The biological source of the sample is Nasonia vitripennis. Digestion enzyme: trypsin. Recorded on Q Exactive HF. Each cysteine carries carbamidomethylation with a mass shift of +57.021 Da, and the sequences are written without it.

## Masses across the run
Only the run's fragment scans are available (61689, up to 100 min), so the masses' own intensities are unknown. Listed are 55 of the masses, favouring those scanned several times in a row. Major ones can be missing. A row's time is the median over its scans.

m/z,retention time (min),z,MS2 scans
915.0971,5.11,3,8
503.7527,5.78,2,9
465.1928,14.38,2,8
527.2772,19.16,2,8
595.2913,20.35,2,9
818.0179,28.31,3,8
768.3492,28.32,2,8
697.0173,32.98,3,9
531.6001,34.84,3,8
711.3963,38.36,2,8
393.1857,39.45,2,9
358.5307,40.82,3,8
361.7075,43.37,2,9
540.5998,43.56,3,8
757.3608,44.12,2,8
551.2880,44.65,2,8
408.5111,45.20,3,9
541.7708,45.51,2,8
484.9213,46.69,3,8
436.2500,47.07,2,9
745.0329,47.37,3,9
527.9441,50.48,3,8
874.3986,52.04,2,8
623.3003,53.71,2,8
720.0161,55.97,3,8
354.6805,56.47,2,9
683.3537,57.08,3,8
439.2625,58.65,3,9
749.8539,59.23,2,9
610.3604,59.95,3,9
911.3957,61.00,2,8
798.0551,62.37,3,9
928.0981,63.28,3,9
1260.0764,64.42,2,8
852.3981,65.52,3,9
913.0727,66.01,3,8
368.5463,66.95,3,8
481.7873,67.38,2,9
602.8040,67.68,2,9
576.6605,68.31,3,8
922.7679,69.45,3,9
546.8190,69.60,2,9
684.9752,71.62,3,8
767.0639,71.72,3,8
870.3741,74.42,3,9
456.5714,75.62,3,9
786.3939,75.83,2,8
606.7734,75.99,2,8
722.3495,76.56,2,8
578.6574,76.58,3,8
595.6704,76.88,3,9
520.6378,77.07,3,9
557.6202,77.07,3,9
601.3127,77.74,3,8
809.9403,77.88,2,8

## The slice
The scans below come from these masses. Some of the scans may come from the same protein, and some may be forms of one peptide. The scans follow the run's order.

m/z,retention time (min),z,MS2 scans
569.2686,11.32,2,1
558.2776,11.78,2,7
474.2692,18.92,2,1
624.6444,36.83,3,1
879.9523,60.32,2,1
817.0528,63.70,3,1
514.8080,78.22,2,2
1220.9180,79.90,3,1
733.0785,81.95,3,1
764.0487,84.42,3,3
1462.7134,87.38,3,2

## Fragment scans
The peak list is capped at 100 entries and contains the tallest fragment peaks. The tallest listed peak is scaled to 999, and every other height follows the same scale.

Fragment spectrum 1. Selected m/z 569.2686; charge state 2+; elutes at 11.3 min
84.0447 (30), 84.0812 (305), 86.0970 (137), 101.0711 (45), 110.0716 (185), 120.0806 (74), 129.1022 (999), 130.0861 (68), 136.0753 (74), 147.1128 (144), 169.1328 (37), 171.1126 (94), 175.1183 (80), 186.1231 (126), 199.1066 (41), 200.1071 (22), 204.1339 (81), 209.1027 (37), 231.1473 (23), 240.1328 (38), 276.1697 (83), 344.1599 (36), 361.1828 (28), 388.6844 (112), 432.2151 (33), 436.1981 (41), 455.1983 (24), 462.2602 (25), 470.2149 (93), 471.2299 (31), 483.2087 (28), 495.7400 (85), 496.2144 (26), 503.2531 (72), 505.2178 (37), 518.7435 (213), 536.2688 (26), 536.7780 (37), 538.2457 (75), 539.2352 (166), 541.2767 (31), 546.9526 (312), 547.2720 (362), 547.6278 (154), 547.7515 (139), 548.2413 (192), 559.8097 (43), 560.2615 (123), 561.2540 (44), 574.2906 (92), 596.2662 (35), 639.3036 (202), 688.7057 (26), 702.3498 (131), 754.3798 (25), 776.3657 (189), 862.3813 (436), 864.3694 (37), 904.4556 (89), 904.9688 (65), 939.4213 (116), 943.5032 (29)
Potential peptides:
1) TPYHGVEQGK with a sodium ion in place of a proton (+21.982 Da) (unlocalised)	probable, 90%
Annotated peaks:
84.0447 imm Q-NH3
84.0812 imm K-NH3
101.0711 imm Q
110.0716 imm H
129.1022 y1-H2O
130.0861 y1-NH3
136.0753 imm Y
147.1128 y1
171.1126 a2
186.1231 y2-H2O
199.1066 b2
204.1339 y2
344.1599 b3-H2O
388.6844 y7(2+)
455.1983 internal PYHG
470.2149 y8(2+)
483.2087 y4
496.2144 b9(2+)
518.7435 y9(2+)
538.2457 b5-H2O
560.2615 parent-H2O(2+)
639.3036 y6
776.3657 y7
939.4213 y8

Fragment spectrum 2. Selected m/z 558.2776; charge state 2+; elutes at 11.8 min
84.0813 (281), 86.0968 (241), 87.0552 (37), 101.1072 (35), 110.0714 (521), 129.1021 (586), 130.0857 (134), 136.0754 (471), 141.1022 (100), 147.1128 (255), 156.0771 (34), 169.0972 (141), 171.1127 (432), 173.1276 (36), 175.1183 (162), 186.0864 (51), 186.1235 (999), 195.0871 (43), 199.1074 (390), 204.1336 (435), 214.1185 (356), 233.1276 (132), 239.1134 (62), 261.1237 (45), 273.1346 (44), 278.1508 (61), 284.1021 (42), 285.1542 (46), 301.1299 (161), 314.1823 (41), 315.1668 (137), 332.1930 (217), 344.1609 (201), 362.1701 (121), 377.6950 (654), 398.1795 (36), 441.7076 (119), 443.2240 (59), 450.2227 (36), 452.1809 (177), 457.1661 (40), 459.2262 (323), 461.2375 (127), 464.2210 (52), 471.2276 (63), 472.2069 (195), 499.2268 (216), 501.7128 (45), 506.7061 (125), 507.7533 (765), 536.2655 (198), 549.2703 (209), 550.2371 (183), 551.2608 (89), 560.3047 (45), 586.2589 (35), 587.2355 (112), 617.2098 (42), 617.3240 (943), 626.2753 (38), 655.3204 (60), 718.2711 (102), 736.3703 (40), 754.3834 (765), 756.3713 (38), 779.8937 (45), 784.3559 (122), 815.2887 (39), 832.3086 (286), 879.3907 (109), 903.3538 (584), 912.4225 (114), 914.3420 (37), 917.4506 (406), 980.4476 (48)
Compared with scan 1, this peptide measures about 21.98 Da lighter. The peaks in common include scan 1's b2, y1 and y2. Shifted by that mass, divided by the ion's charge: that scan's y4 to 461.2375, y6 to 617.3240, y7 to 754.3834, y7(2+) to 377.6950, y8 to 917.4506.
Potential peptides:
1) TPYHGVEQGK	secure, 99%
Annotated peaks:
84.0813 imm K-NH3
101.1072 imm K
110.0714 imm H
129.1021 y1-H2O
130.0857 y1-NH3
136.0754 imm Y
147.1128 y1
171.1127 a2
186.0864 internal QG
186.1235 y2-H2O
195.0871 internal HG
199.1074 b2
204.1336 y2
233.1276 internal PY-CO
261.1237 internal PY
273.1346 internal YH-CO
301.1299 internal YH
314.1823 y3-H2O
315.1668 y3-NH3
332.1930 y3
344.1609 b3-H2O
362.1701 b3
377.6950 y7(2+)
398.1795 internal PYH
443.2240 y4-H2O
450.2227 y8-H2O(2+)
459.2262 y8(2+)
461.2375 y4
499.2268 b4
507.7533 y9(2+)
549.2703 parent-H2O(2+)
560.3047 y5
617.3240 y6
655.3204 b6
736.3703 y7-H2O
754.3834 y7
756.3713 a7
784.3559 b7
912.4225 b8
917.4506 y8

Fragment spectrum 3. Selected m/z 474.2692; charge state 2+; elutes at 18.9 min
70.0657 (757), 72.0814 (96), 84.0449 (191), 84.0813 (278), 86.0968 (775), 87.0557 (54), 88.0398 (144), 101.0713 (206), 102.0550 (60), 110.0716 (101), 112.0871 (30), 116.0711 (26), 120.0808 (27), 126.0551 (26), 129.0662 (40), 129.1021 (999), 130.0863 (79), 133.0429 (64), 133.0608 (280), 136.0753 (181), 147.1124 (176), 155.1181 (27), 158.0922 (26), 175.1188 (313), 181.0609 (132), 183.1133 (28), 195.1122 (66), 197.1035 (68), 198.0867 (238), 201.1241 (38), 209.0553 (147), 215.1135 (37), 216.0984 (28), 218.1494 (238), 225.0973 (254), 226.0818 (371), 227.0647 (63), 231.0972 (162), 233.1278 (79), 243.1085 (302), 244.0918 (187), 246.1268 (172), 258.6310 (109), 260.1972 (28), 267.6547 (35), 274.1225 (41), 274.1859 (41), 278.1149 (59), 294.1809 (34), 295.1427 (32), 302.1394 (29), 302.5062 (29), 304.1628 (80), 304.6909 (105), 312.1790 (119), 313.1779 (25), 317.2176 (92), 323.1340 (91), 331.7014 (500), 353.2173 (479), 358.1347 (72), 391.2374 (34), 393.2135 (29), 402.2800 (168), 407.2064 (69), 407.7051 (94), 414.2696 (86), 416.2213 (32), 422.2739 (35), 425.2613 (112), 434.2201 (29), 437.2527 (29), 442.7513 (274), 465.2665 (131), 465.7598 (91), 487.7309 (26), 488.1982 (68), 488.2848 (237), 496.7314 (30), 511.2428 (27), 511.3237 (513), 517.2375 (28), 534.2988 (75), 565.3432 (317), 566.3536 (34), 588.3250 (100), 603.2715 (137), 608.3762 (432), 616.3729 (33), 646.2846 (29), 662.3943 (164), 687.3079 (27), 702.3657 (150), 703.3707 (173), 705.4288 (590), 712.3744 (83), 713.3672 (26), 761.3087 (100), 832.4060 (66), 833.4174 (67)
Potential peptides:
1) QNPPPPVKA	secure, 99%
Annotated peaks:
70.0657 imm P
72.0814 imm V
84.0449 imm Q-NH3
84.0813 imm K-NH3
87.0557 imm N
101.0713 a1
201.1241 y2-NH3
215.1135 a2
218.1494 y2
225.0973 b2-H2O
226.0818 b2-NH3
243.1085 b2
294.1809 internal PPV
304.6909 y6(2+)
317.2176 y3
323.1340 b3-NH3
353.2173 y7(2+)
414.2696 y4
422.2739 internal PPVK
465.2665 parent-H2O(2+)
465.7598 parent-NH3(2+)
488.2848 internal PPPPV
511.3237 y5
517.2375 b5-NH3
608.3762 y6
705.4288 y7
712.3744 b7-H2O
713.3672 b7-NH3
Probable co-eluting peptide: DQNYLHR (2+), giving y1 175.1188, b2 244.0918, y2 312.1790, b3 358.1347, y3 425.2613, y4 588.3250, y5 702.3657

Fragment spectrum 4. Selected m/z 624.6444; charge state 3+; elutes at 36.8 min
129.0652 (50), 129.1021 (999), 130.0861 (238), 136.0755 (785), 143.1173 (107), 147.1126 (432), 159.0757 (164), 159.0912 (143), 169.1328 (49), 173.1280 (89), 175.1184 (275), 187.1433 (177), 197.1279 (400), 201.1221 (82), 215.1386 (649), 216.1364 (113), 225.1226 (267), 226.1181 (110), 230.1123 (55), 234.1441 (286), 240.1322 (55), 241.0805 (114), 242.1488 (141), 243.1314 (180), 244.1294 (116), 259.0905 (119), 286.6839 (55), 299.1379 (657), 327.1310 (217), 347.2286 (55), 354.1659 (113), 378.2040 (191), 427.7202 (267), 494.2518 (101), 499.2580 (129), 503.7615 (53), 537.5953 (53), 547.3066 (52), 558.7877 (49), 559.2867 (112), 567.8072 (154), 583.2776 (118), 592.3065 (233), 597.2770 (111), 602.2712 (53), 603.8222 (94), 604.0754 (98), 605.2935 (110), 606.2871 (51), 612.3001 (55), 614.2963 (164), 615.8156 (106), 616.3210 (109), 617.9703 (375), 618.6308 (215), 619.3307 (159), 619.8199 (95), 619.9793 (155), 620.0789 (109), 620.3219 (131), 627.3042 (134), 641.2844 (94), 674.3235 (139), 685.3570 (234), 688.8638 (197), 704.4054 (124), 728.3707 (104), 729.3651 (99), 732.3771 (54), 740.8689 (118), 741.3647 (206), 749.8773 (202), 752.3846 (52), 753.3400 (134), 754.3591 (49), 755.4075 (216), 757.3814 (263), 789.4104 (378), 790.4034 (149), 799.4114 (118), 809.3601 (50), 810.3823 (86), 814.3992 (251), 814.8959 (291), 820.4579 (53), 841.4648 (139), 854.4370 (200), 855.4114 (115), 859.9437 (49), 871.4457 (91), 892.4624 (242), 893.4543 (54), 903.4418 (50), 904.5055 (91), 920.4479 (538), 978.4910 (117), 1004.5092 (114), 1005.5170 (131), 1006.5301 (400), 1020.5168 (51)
Potential peptides:
1) ELEEWYKHHAEAISK isolated at M+2	secure, 99%
Annotated peaks:
129.1021 y1-H2O
130.0861 y1-NH3
136.0755 imm Y
147.1126 y1
159.0912 imm W
201.1221 y4-NH3(2+)
215.1386 a2
216.1364 y2-H2O
225.1226 b2-H2O
234.1441 y2
243.1314 b2
347.2286 y3
354.1659 b3-H2O
378.2040 y7(2+)
547.3066 y5
592.3065 y10(2+)
617.9703 parent-H2O(3+)
685.3570 y11(2+)
740.8689 y12-H2O(2+)
741.3647 y12-NH3(2+)
749.8773 y12(2+)
753.3400 b12-H2O(2+)
755.4075 y7
810.3823 b13-NH3(2+)
814.3992 y13(2+)
814.8959 y13(2+)+i
892.4624 y8

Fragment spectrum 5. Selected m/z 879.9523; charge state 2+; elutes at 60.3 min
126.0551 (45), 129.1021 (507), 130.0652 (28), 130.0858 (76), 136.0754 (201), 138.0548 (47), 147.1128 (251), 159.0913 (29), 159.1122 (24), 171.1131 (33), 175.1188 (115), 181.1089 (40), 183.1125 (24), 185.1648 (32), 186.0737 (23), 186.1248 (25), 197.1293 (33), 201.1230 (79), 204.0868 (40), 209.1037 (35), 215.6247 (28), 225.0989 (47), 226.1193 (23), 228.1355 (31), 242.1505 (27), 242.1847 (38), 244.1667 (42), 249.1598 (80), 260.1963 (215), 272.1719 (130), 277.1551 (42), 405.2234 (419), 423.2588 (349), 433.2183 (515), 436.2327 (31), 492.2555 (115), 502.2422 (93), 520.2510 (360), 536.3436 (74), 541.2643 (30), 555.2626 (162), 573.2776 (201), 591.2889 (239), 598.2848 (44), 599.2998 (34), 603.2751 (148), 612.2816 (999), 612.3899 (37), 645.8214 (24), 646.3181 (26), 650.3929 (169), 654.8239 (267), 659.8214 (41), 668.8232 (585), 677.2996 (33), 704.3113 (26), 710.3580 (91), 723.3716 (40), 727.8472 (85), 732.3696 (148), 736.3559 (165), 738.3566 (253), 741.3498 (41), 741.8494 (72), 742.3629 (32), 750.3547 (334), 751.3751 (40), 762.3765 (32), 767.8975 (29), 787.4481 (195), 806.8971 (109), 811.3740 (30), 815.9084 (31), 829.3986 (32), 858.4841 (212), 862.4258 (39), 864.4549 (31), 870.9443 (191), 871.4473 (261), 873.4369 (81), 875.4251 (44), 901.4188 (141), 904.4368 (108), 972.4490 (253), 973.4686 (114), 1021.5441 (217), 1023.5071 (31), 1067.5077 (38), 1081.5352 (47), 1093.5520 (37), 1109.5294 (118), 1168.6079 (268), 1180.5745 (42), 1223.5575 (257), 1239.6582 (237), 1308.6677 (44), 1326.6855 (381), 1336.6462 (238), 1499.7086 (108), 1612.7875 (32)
Potential peptides:
1) (pyro)-QLAHSAFYAHNIYLK	secure, 99%
Annotated peaks:
129.1021 y1-H2O
130.0858 y1-NH3
136.0754 imm Y
147.1128 y1
181.1089 internal AH-CO
197.1293 a2
209.1037 internal AH
225.0989 internal HS
228.1355 internal NI
242.1847 y2-H2O
249.1598 internal IY-CO
260.1963 y2
277.1551 internal IY
405.2234 a4
423.2588 y3
433.2183 b4
436.2327 internal AHNI
492.2555 a5
502.2422 b5-H2O
520.2510 b5
536.3436 y4
555.2626 b10(2+)
573.2776 b6-H2O
591.2889 b6
603.2751 b11-H2O(2+)
612.2816 b11(2+)
650.3929 y5
659.8214 b12-H2O(2+)
668.8232 b12(2+)
710.3580 a7
723.3716 y12-H2O(2+)
732.3696 y12(2+)
738.3566 b7
741.3498 b13-H2O(2+)
741.8494 b13-NH3(2+)
750.3547 b13(2+)
767.8975 y13(2+)
787.4481 y6
806.8971 b14(2+)
858.4841 y7
870.9443 parent-H2O(2+)
871.4473 parent-NH3(2+)
901.4188 b8
972.4490 b9
1021.5441 y8
1168.6079 y9
1223.5575 b11
1239.6582 y10
1308.6677 y11-H2O
1326.6855 y11
1336.6462 b12
1499.7086 b13
1612.7875 b14

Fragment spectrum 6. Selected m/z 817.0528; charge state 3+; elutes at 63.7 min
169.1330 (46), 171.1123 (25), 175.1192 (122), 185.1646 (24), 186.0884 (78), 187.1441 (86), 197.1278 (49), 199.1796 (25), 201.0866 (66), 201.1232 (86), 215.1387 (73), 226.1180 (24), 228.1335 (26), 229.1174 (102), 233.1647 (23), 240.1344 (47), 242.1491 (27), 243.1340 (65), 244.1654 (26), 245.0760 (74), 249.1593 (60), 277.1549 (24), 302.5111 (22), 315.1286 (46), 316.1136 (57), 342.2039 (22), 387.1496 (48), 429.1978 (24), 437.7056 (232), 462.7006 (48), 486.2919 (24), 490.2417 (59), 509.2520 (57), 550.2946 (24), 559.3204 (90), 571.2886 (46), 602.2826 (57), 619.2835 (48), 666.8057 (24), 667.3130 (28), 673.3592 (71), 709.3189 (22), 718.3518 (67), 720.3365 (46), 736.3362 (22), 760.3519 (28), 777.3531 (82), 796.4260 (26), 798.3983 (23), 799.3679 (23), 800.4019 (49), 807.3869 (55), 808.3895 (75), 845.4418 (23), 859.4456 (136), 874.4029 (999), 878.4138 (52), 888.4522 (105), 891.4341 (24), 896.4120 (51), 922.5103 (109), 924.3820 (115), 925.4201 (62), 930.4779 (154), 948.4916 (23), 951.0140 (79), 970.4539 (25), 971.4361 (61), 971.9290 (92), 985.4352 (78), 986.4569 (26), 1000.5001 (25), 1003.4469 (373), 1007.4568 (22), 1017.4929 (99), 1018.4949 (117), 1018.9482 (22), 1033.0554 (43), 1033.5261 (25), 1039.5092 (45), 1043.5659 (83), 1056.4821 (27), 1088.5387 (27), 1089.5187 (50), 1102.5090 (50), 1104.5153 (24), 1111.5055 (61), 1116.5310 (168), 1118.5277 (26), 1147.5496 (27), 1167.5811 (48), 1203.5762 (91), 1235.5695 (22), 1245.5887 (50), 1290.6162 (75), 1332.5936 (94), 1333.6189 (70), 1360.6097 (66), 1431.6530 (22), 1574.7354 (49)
Potential peptides:
1) NAEKQFVAEADEIEPGTEWER isolated at M+1	secure, 99%
Annotated peaks:
171.1123 internal VA
175.1192 y1
186.0884 b2
201.0866 internal AE
215.1387 internal EI-CO
243.1340 internal EI
245.0760 internal DE
315.1286 b3
316.1136 internal EAD
387.1496 internal AEAD
429.1978 y7-NH3(2+)
437.7056 y7(2+)
490.2417 y3
509.2520 b9(2+)
571.2886 b5
602.2826 b11(2+)
619.2835 y4
666.8057 b12(2+)
667.3130 b12(2+)+i
718.3518 b6
720.3365 y5
777.3531 y6
800.4019 b7-NH3
874.4029 y7
888.4522 b8
971.4361 b18-NH3(2+)
985.4352 y8-H2O
1003.4469 y8
1017.4929 b9
1018.4949 b9+i
1088.5387 b10
1116.5310 y9
1203.5762 b11
1245.5887 y10
1332.5936 b12
1360.6097 y11
1431.6530 y12
1574.7354 b14

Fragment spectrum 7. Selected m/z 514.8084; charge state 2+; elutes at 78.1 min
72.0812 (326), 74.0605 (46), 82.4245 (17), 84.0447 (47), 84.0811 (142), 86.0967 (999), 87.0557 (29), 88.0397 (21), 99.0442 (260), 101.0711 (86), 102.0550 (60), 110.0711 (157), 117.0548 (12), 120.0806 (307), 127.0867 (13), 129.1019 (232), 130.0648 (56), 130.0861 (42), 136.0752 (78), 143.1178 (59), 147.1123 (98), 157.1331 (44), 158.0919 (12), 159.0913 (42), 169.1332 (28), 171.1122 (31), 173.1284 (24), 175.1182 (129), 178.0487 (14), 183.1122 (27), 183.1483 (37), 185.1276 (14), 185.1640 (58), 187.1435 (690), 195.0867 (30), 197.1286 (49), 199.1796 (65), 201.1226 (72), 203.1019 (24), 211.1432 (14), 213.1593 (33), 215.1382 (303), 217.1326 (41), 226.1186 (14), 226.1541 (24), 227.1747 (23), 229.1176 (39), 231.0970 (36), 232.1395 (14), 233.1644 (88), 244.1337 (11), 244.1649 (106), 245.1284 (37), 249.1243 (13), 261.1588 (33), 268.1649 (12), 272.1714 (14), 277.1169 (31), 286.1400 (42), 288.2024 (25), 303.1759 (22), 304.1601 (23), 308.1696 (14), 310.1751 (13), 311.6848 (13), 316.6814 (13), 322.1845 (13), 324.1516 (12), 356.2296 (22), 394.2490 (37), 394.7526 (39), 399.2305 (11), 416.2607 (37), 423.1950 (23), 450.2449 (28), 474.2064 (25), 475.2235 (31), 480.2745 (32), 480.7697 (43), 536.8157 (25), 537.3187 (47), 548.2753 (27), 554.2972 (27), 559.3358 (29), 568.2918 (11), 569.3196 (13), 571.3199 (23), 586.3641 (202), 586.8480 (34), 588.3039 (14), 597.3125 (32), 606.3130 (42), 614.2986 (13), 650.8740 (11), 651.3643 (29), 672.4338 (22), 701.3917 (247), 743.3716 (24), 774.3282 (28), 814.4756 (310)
Potential peptides:
1) TLLDGLLQR	secure, 99%
Annotated peaks:
74.0605 a1
84.0447 imm Q-NH3
86.0967 imm L/I
88.0397 imm D
101.0711 imm Q
143.1178 internal GL-CO
158.0919 y1-NH3
171.1122 internal GL
175.1182 y1
187.1435 a2
197.1286 b2-H2O
199.1796 internal LL-CO
201.1226 internal LD-CO
215.1382 b2
227.1747 internal LL
229.1176 internal LD
286.1400 internal LDG
303.1759 y2
399.2305 y3-NH3
416.2607 y3
586.3641 y5
701.3917 y6
814.4756 y7

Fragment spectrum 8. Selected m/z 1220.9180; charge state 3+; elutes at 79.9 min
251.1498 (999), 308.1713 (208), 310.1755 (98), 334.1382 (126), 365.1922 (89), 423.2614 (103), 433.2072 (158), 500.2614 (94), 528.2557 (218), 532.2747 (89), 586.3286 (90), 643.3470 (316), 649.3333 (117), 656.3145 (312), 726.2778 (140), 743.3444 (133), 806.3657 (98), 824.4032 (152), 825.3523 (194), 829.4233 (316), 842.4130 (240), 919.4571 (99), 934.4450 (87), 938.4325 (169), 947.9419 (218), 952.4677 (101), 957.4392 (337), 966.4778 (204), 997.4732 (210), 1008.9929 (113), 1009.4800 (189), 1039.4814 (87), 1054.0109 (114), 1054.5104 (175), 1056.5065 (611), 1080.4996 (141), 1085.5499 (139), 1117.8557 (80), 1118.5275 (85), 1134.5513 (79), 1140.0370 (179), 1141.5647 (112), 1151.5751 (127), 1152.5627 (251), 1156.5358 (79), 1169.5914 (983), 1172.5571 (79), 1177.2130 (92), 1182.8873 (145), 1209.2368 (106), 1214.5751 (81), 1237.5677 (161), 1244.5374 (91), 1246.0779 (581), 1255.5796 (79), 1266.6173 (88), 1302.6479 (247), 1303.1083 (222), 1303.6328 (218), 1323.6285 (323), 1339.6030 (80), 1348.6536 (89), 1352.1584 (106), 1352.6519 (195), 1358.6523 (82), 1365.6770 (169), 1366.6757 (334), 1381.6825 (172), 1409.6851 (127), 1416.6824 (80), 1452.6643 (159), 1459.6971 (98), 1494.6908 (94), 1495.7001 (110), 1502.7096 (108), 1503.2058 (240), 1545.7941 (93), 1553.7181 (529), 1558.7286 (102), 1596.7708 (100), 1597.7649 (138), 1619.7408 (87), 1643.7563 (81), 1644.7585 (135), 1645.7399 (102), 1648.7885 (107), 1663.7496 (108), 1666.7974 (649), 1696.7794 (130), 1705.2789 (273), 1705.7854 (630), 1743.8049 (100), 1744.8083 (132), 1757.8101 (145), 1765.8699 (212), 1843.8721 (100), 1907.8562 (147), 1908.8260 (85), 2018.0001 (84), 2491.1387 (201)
Potential peptides:
1) IHGGYQSVDVIPDFDNHVITEGNWHWGYLYK isolated at M+1	secure, 99%
Annotated peaks:
251.1498 b2
308.1713 b3
310.1755 y2
365.1922 b4
423.2614 y3
500.2614 a5
528.2557 b5
586.3286 y4
643.3470 y5
656.3145 b6
726.2778 internal PDFDNH
743.3444 b7
824.4032 b8-H2O
829.4233 y6
842.4130 b8
947.9419 b17(2+)
957.4392 b9
966.4778 y7
997.4732 b18(2+)
1008.9929 y16(2+)
1039.4814 b10-NH3
1054.0109 b19(2+)
1054.5104 b19(2+)+i
1056.5065 b10
1140.0370 y18(2+)
1151.5751 b11-H2O
1152.5627 y8
1169.5914 b11
1182.8873 y30(3+)
1214.5751 parent-H2O(3+)
1237.5677 y20-NH3(2+)
1246.0779 y20(2+)
1266.6173 y9
1323.6285 y10
1352.1584 y22(2+)
1352.6519 y22(2+)+i
1381.6825 b13
1452.6643 y11
1502.7096 y25(2+)
1503.2058 y25(2+)+i
1553.7181 y12
1643.7563 b15
1644.7585 b15+i
1648.7885 y13-H2O
1666.7974 y13
1696.7794 y29-NH3(2+)
1705.2789 y29(2+)
1705.7854 y29(2+)+i
1757.8101 b16
1765.8699 y14
2491.1387 y20

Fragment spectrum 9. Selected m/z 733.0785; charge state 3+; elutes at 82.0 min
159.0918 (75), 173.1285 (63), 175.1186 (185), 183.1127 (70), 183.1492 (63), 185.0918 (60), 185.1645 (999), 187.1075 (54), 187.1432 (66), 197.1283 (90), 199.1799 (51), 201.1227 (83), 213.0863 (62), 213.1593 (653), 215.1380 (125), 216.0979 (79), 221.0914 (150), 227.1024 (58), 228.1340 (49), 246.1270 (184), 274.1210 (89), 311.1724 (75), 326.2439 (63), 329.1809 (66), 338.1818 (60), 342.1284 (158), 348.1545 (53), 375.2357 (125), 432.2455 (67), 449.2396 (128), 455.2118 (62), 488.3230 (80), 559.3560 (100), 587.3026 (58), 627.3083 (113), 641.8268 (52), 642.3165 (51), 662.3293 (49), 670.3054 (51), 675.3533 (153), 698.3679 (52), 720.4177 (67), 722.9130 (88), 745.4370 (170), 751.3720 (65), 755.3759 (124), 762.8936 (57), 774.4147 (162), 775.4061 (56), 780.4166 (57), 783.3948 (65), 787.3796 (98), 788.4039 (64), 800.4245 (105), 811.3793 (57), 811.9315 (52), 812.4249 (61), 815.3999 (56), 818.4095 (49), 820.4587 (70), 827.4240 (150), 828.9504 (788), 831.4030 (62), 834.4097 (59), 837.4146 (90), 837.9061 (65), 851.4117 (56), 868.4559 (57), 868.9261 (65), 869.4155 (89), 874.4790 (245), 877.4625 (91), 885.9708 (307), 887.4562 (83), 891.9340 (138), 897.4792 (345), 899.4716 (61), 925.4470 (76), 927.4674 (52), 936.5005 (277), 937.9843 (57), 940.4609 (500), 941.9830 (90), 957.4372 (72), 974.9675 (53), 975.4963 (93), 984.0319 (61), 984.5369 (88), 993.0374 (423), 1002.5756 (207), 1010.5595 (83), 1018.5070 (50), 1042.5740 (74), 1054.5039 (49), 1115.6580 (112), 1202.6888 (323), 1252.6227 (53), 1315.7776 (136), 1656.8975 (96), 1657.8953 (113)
Potential peptides:
1) IVLTNPDEISLKEWAISLR	secure, 99%
Annotated peaks:
159.0918 imm W
173.1285 internal IS-CO
175.1186 y1
183.1127 internal IS-H2O
185.0918 internal PD-CO
185.1645 a2
187.1432 internal LT-CO
197.1283 internal LT-H2O
201.1227 internal IS
213.0863 internal PD
213.1593 b2
215.1380 internal LT
216.0979 internal TN
311.1724 internal LTN-H2O
326.2439 b3
329.1809 internal LTN
342.1284 internal PDE
375.2357 y3
455.2118 internal PDEI
488.3230 y4
559.3560 y5
722.9130 y12(2+)
745.4370 y6
828.9504 y14(2+)
874.4790 y7
877.4625 y15-NH3(2+)
885.9708 y15(2+)
936.5005 y16(2+)
984.0319 y17-H2O(2+)
984.5369 y17-H2O(2+)+i
993.0374 y17(2+)
1002.5756 y8
1042.5740 y18(2+)
1115.6580 y9
1202.6888 y10
1315.7776 y11
1656.8975 y14
1657.8953 y14+i

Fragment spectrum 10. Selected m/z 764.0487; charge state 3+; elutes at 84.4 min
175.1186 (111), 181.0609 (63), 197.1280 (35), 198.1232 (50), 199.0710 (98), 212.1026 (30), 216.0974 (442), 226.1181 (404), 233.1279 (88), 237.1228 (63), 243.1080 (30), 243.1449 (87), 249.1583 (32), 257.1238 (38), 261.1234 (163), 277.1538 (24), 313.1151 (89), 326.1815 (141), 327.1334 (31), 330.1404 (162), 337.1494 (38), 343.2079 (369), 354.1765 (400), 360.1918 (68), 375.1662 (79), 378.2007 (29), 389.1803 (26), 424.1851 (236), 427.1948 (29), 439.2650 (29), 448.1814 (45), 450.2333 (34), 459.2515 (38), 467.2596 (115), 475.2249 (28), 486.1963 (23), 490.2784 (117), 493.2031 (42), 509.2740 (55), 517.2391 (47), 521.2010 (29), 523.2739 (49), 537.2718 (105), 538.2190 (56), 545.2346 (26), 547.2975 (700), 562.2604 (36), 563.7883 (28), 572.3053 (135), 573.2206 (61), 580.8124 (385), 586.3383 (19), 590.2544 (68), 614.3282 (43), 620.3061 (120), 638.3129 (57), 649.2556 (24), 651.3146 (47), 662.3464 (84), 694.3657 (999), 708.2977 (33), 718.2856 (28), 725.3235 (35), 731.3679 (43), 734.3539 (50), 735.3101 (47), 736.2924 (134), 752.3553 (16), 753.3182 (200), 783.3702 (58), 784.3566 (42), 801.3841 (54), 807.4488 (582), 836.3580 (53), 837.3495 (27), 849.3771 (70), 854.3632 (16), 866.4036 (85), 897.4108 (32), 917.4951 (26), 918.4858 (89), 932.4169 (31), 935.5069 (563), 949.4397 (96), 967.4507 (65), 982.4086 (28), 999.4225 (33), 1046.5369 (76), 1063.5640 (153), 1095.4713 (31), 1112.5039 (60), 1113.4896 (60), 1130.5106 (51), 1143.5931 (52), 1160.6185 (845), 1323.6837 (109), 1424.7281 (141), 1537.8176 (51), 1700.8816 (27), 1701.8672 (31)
Potential peptides:
1) SQNPYYITYPQQLFGFPAR	secure, 99%
Annotated peaks:
175.1186 y1
198.1232 internal PQ-CO
199.0710 b2-NH3
212.1026 internal NP
216.0974 b2
226.1181 internal PQ
233.1279 internal PY-CO
243.1080 internal QN
249.1583 internal YI-CO
257.1238 internal QQ
261.1234 internal PY
277.1538 internal YI
313.1151 b3-NH3
326.1815 y3-NH3
327.1334 internal YY
330.1404 b3
343.2079 y3
354.1765 internal PQQ
360.1918 internal YIT-H2O
375.1662 internal NPY
378.2007 internal YIT
389.1803 internal YPQ
424.1851 internal PYY
427.1948 b4
467.2596 internal PQQL
490.2784 y4
517.2391 internal YPQQ
537.2718 internal PYYI
547.2975 y5
562.2604 a5
572.3053 y10-NH3(2+)
580.8124 y10(2+)
590.2544 b5
614.3282 internal PQQLF
638.3129 internal PYYIT
662.3464 y11(2+)
694.3657 y6
725.3235 a6
735.3101 b6-H2O
736.2924 b6-NH3
753.3182 b6
801.3841 internal PYYITY
807.4488 y7
849.3771 b7-NH3
866.4036 b7
918.4858 y8-NH3
935.5069 y8
949.4397 b8-H2O
967.4507 b8
1046.5369 y9-NH3
1063.5640 y9
1112.5039 b9-H2O
1113.4896 b9-NH3
1130.5106 b9
1143.5931 y10-NH3
1160.6185 y10
1323.6837 y11
1424.7281 y12
1537.8176 y13
1700.8816 y14

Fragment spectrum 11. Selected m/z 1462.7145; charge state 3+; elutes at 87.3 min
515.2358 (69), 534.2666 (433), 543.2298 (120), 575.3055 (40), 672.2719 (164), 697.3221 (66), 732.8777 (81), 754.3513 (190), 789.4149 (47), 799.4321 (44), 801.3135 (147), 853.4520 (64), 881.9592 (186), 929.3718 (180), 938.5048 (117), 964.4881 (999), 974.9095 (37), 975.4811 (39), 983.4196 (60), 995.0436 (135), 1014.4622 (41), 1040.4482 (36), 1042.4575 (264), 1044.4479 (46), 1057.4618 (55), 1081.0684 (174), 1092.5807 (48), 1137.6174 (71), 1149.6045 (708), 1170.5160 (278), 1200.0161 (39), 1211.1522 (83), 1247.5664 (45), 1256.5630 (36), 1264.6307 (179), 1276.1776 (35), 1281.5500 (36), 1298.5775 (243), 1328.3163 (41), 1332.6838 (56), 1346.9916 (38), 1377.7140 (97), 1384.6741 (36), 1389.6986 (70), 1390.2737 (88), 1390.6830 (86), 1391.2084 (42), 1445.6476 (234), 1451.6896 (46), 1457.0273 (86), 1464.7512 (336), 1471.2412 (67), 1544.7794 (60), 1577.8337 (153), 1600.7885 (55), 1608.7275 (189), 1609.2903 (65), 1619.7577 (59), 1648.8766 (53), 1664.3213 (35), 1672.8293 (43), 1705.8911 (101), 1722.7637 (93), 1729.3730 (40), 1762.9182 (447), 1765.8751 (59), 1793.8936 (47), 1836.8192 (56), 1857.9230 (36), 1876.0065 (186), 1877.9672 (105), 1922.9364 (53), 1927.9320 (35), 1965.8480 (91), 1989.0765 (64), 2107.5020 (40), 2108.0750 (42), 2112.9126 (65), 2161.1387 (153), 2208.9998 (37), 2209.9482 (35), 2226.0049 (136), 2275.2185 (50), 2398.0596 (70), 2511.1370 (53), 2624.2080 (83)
Potential peptides:
1) GYQGHEEQLQQFYNNEFIGDIIGGAISLDGKPLGYPFDR	secure, 99%
Annotated peaks:
515.2358 a5
534.2666 y4
543.2298 b5
575.3055 y10(2+)
672.2719 b6
697.3221 y5
732.8777 y13(2+)
754.3513 y6
789.4149 y14(2+)
801.3135 b7
853.4520 y16(2+)
881.9592 y17(2+)
929.3718 b8
938.5048 y18(2+)
964.4881 y8
974.9095 b16-NH3(2+)
983.4196 b16(2+)
995.0436 y19(2+)
1014.4622 a9
1042.4575 b9
1081.0684 y21(2+)
1092.5807 y9
1137.6174 y22(2+)
1149.6045 y10
1170.5160 b10
1211.1522 y23(2+)
1247.5664 b21-NH3(2+)
1264.6307 y11
1281.5500 b11-NH3
1298.5775 b11
1332.6838 y25(2+)
1377.7140 y12
1389.6986 y26(2+)
1445.6476 b12
1457.0273 parent-NH3(3+)
1464.7512 y13
1471.2412 y27(2+)
1544.7794 y28(2+)
1577.8337 y14
1608.7275 b13
1648.8766 y15
1664.3213 y30-NH3(2+)
1672.8293 y30(2+)
1705.8911 y16
1722.7637 b14
1729.3730 y31(2+)
1762.9182 y17
1836.8192 b15
1857.9230 y33(2+)
1876.0065 y18
1965.8480 b16
1989.0765 y19
2112.9126 b17
2161.1387 y21
2226.0049 b18
2398.0596 b20
2511.1370 b21
2624.2080 b22

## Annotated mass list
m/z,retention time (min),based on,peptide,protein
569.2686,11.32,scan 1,"TPYHGVEQGK and a sodium ion in place of a proton (+21.982 Da), position not fixed by the fragments",Uncharacterized protein (A0A7M7PXX6)
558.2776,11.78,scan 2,TPYHGVEQGK,Uncharacterized protein (A0A7M7PXX6)
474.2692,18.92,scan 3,QNPPPPVKA,Clathrin light chain (A0A7M7M210)
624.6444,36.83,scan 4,ELEEWYKHHAEAISK isolated at M+2,Clathrin light chain (A0A7M7M210)
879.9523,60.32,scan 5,(pyro)-QLAHSAFYAHNIYLK,Uncharacterized protein (A0A7M7PXX6)
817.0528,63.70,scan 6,NAEKQFVAEADEIEPGTEWER isolated at M+1,Clathrin light chain (A0A7M7M210)
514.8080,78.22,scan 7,TLLDGLLQR,G protein-coupled receptor kinase (A0A7M7G5B9)
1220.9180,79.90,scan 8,IHGGYQSVDVIPDFDNHVITEGNWHWGYLYK isolated at M+1,Uncharacterized protein (A0A7M7PXX6)
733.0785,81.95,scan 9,IVLTNPDEISLKEWAISLR,G protein-coupled receptor kinase (A0A7M7G5B9)
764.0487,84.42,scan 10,SQNPYYITYPQQLFGFPAR,Uncharacterized protein (A0A7M7PXX6)
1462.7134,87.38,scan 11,GYQGHEEQLQQFYNNEFIGDIIGGAISLDGKPLGYPFDR,Uncharacterized protein (A0A7M7PXX6)

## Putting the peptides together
- Scans 1, 2, 5, 8, 10 and 11: 5 peptides of Uncharacterized protein (A0A7M7PXX6). These scans cover residues 612-630, 695-725, 815-824 and 870-923 of its 937 residues.
- Scans 3, 4 and 6: 3 peptides of Clathrin light chain (100115327, A0A7M7M210). These scans cover residues 128-142, 153-173 and 203-211 of its 211 residues.
- Scans 7 and 9: 2 peptides of G protein-coupled receptor kinase (100121113, A0A7M7G5B9). These scans cover residues 424-432 and 629-647 of its 686 residues.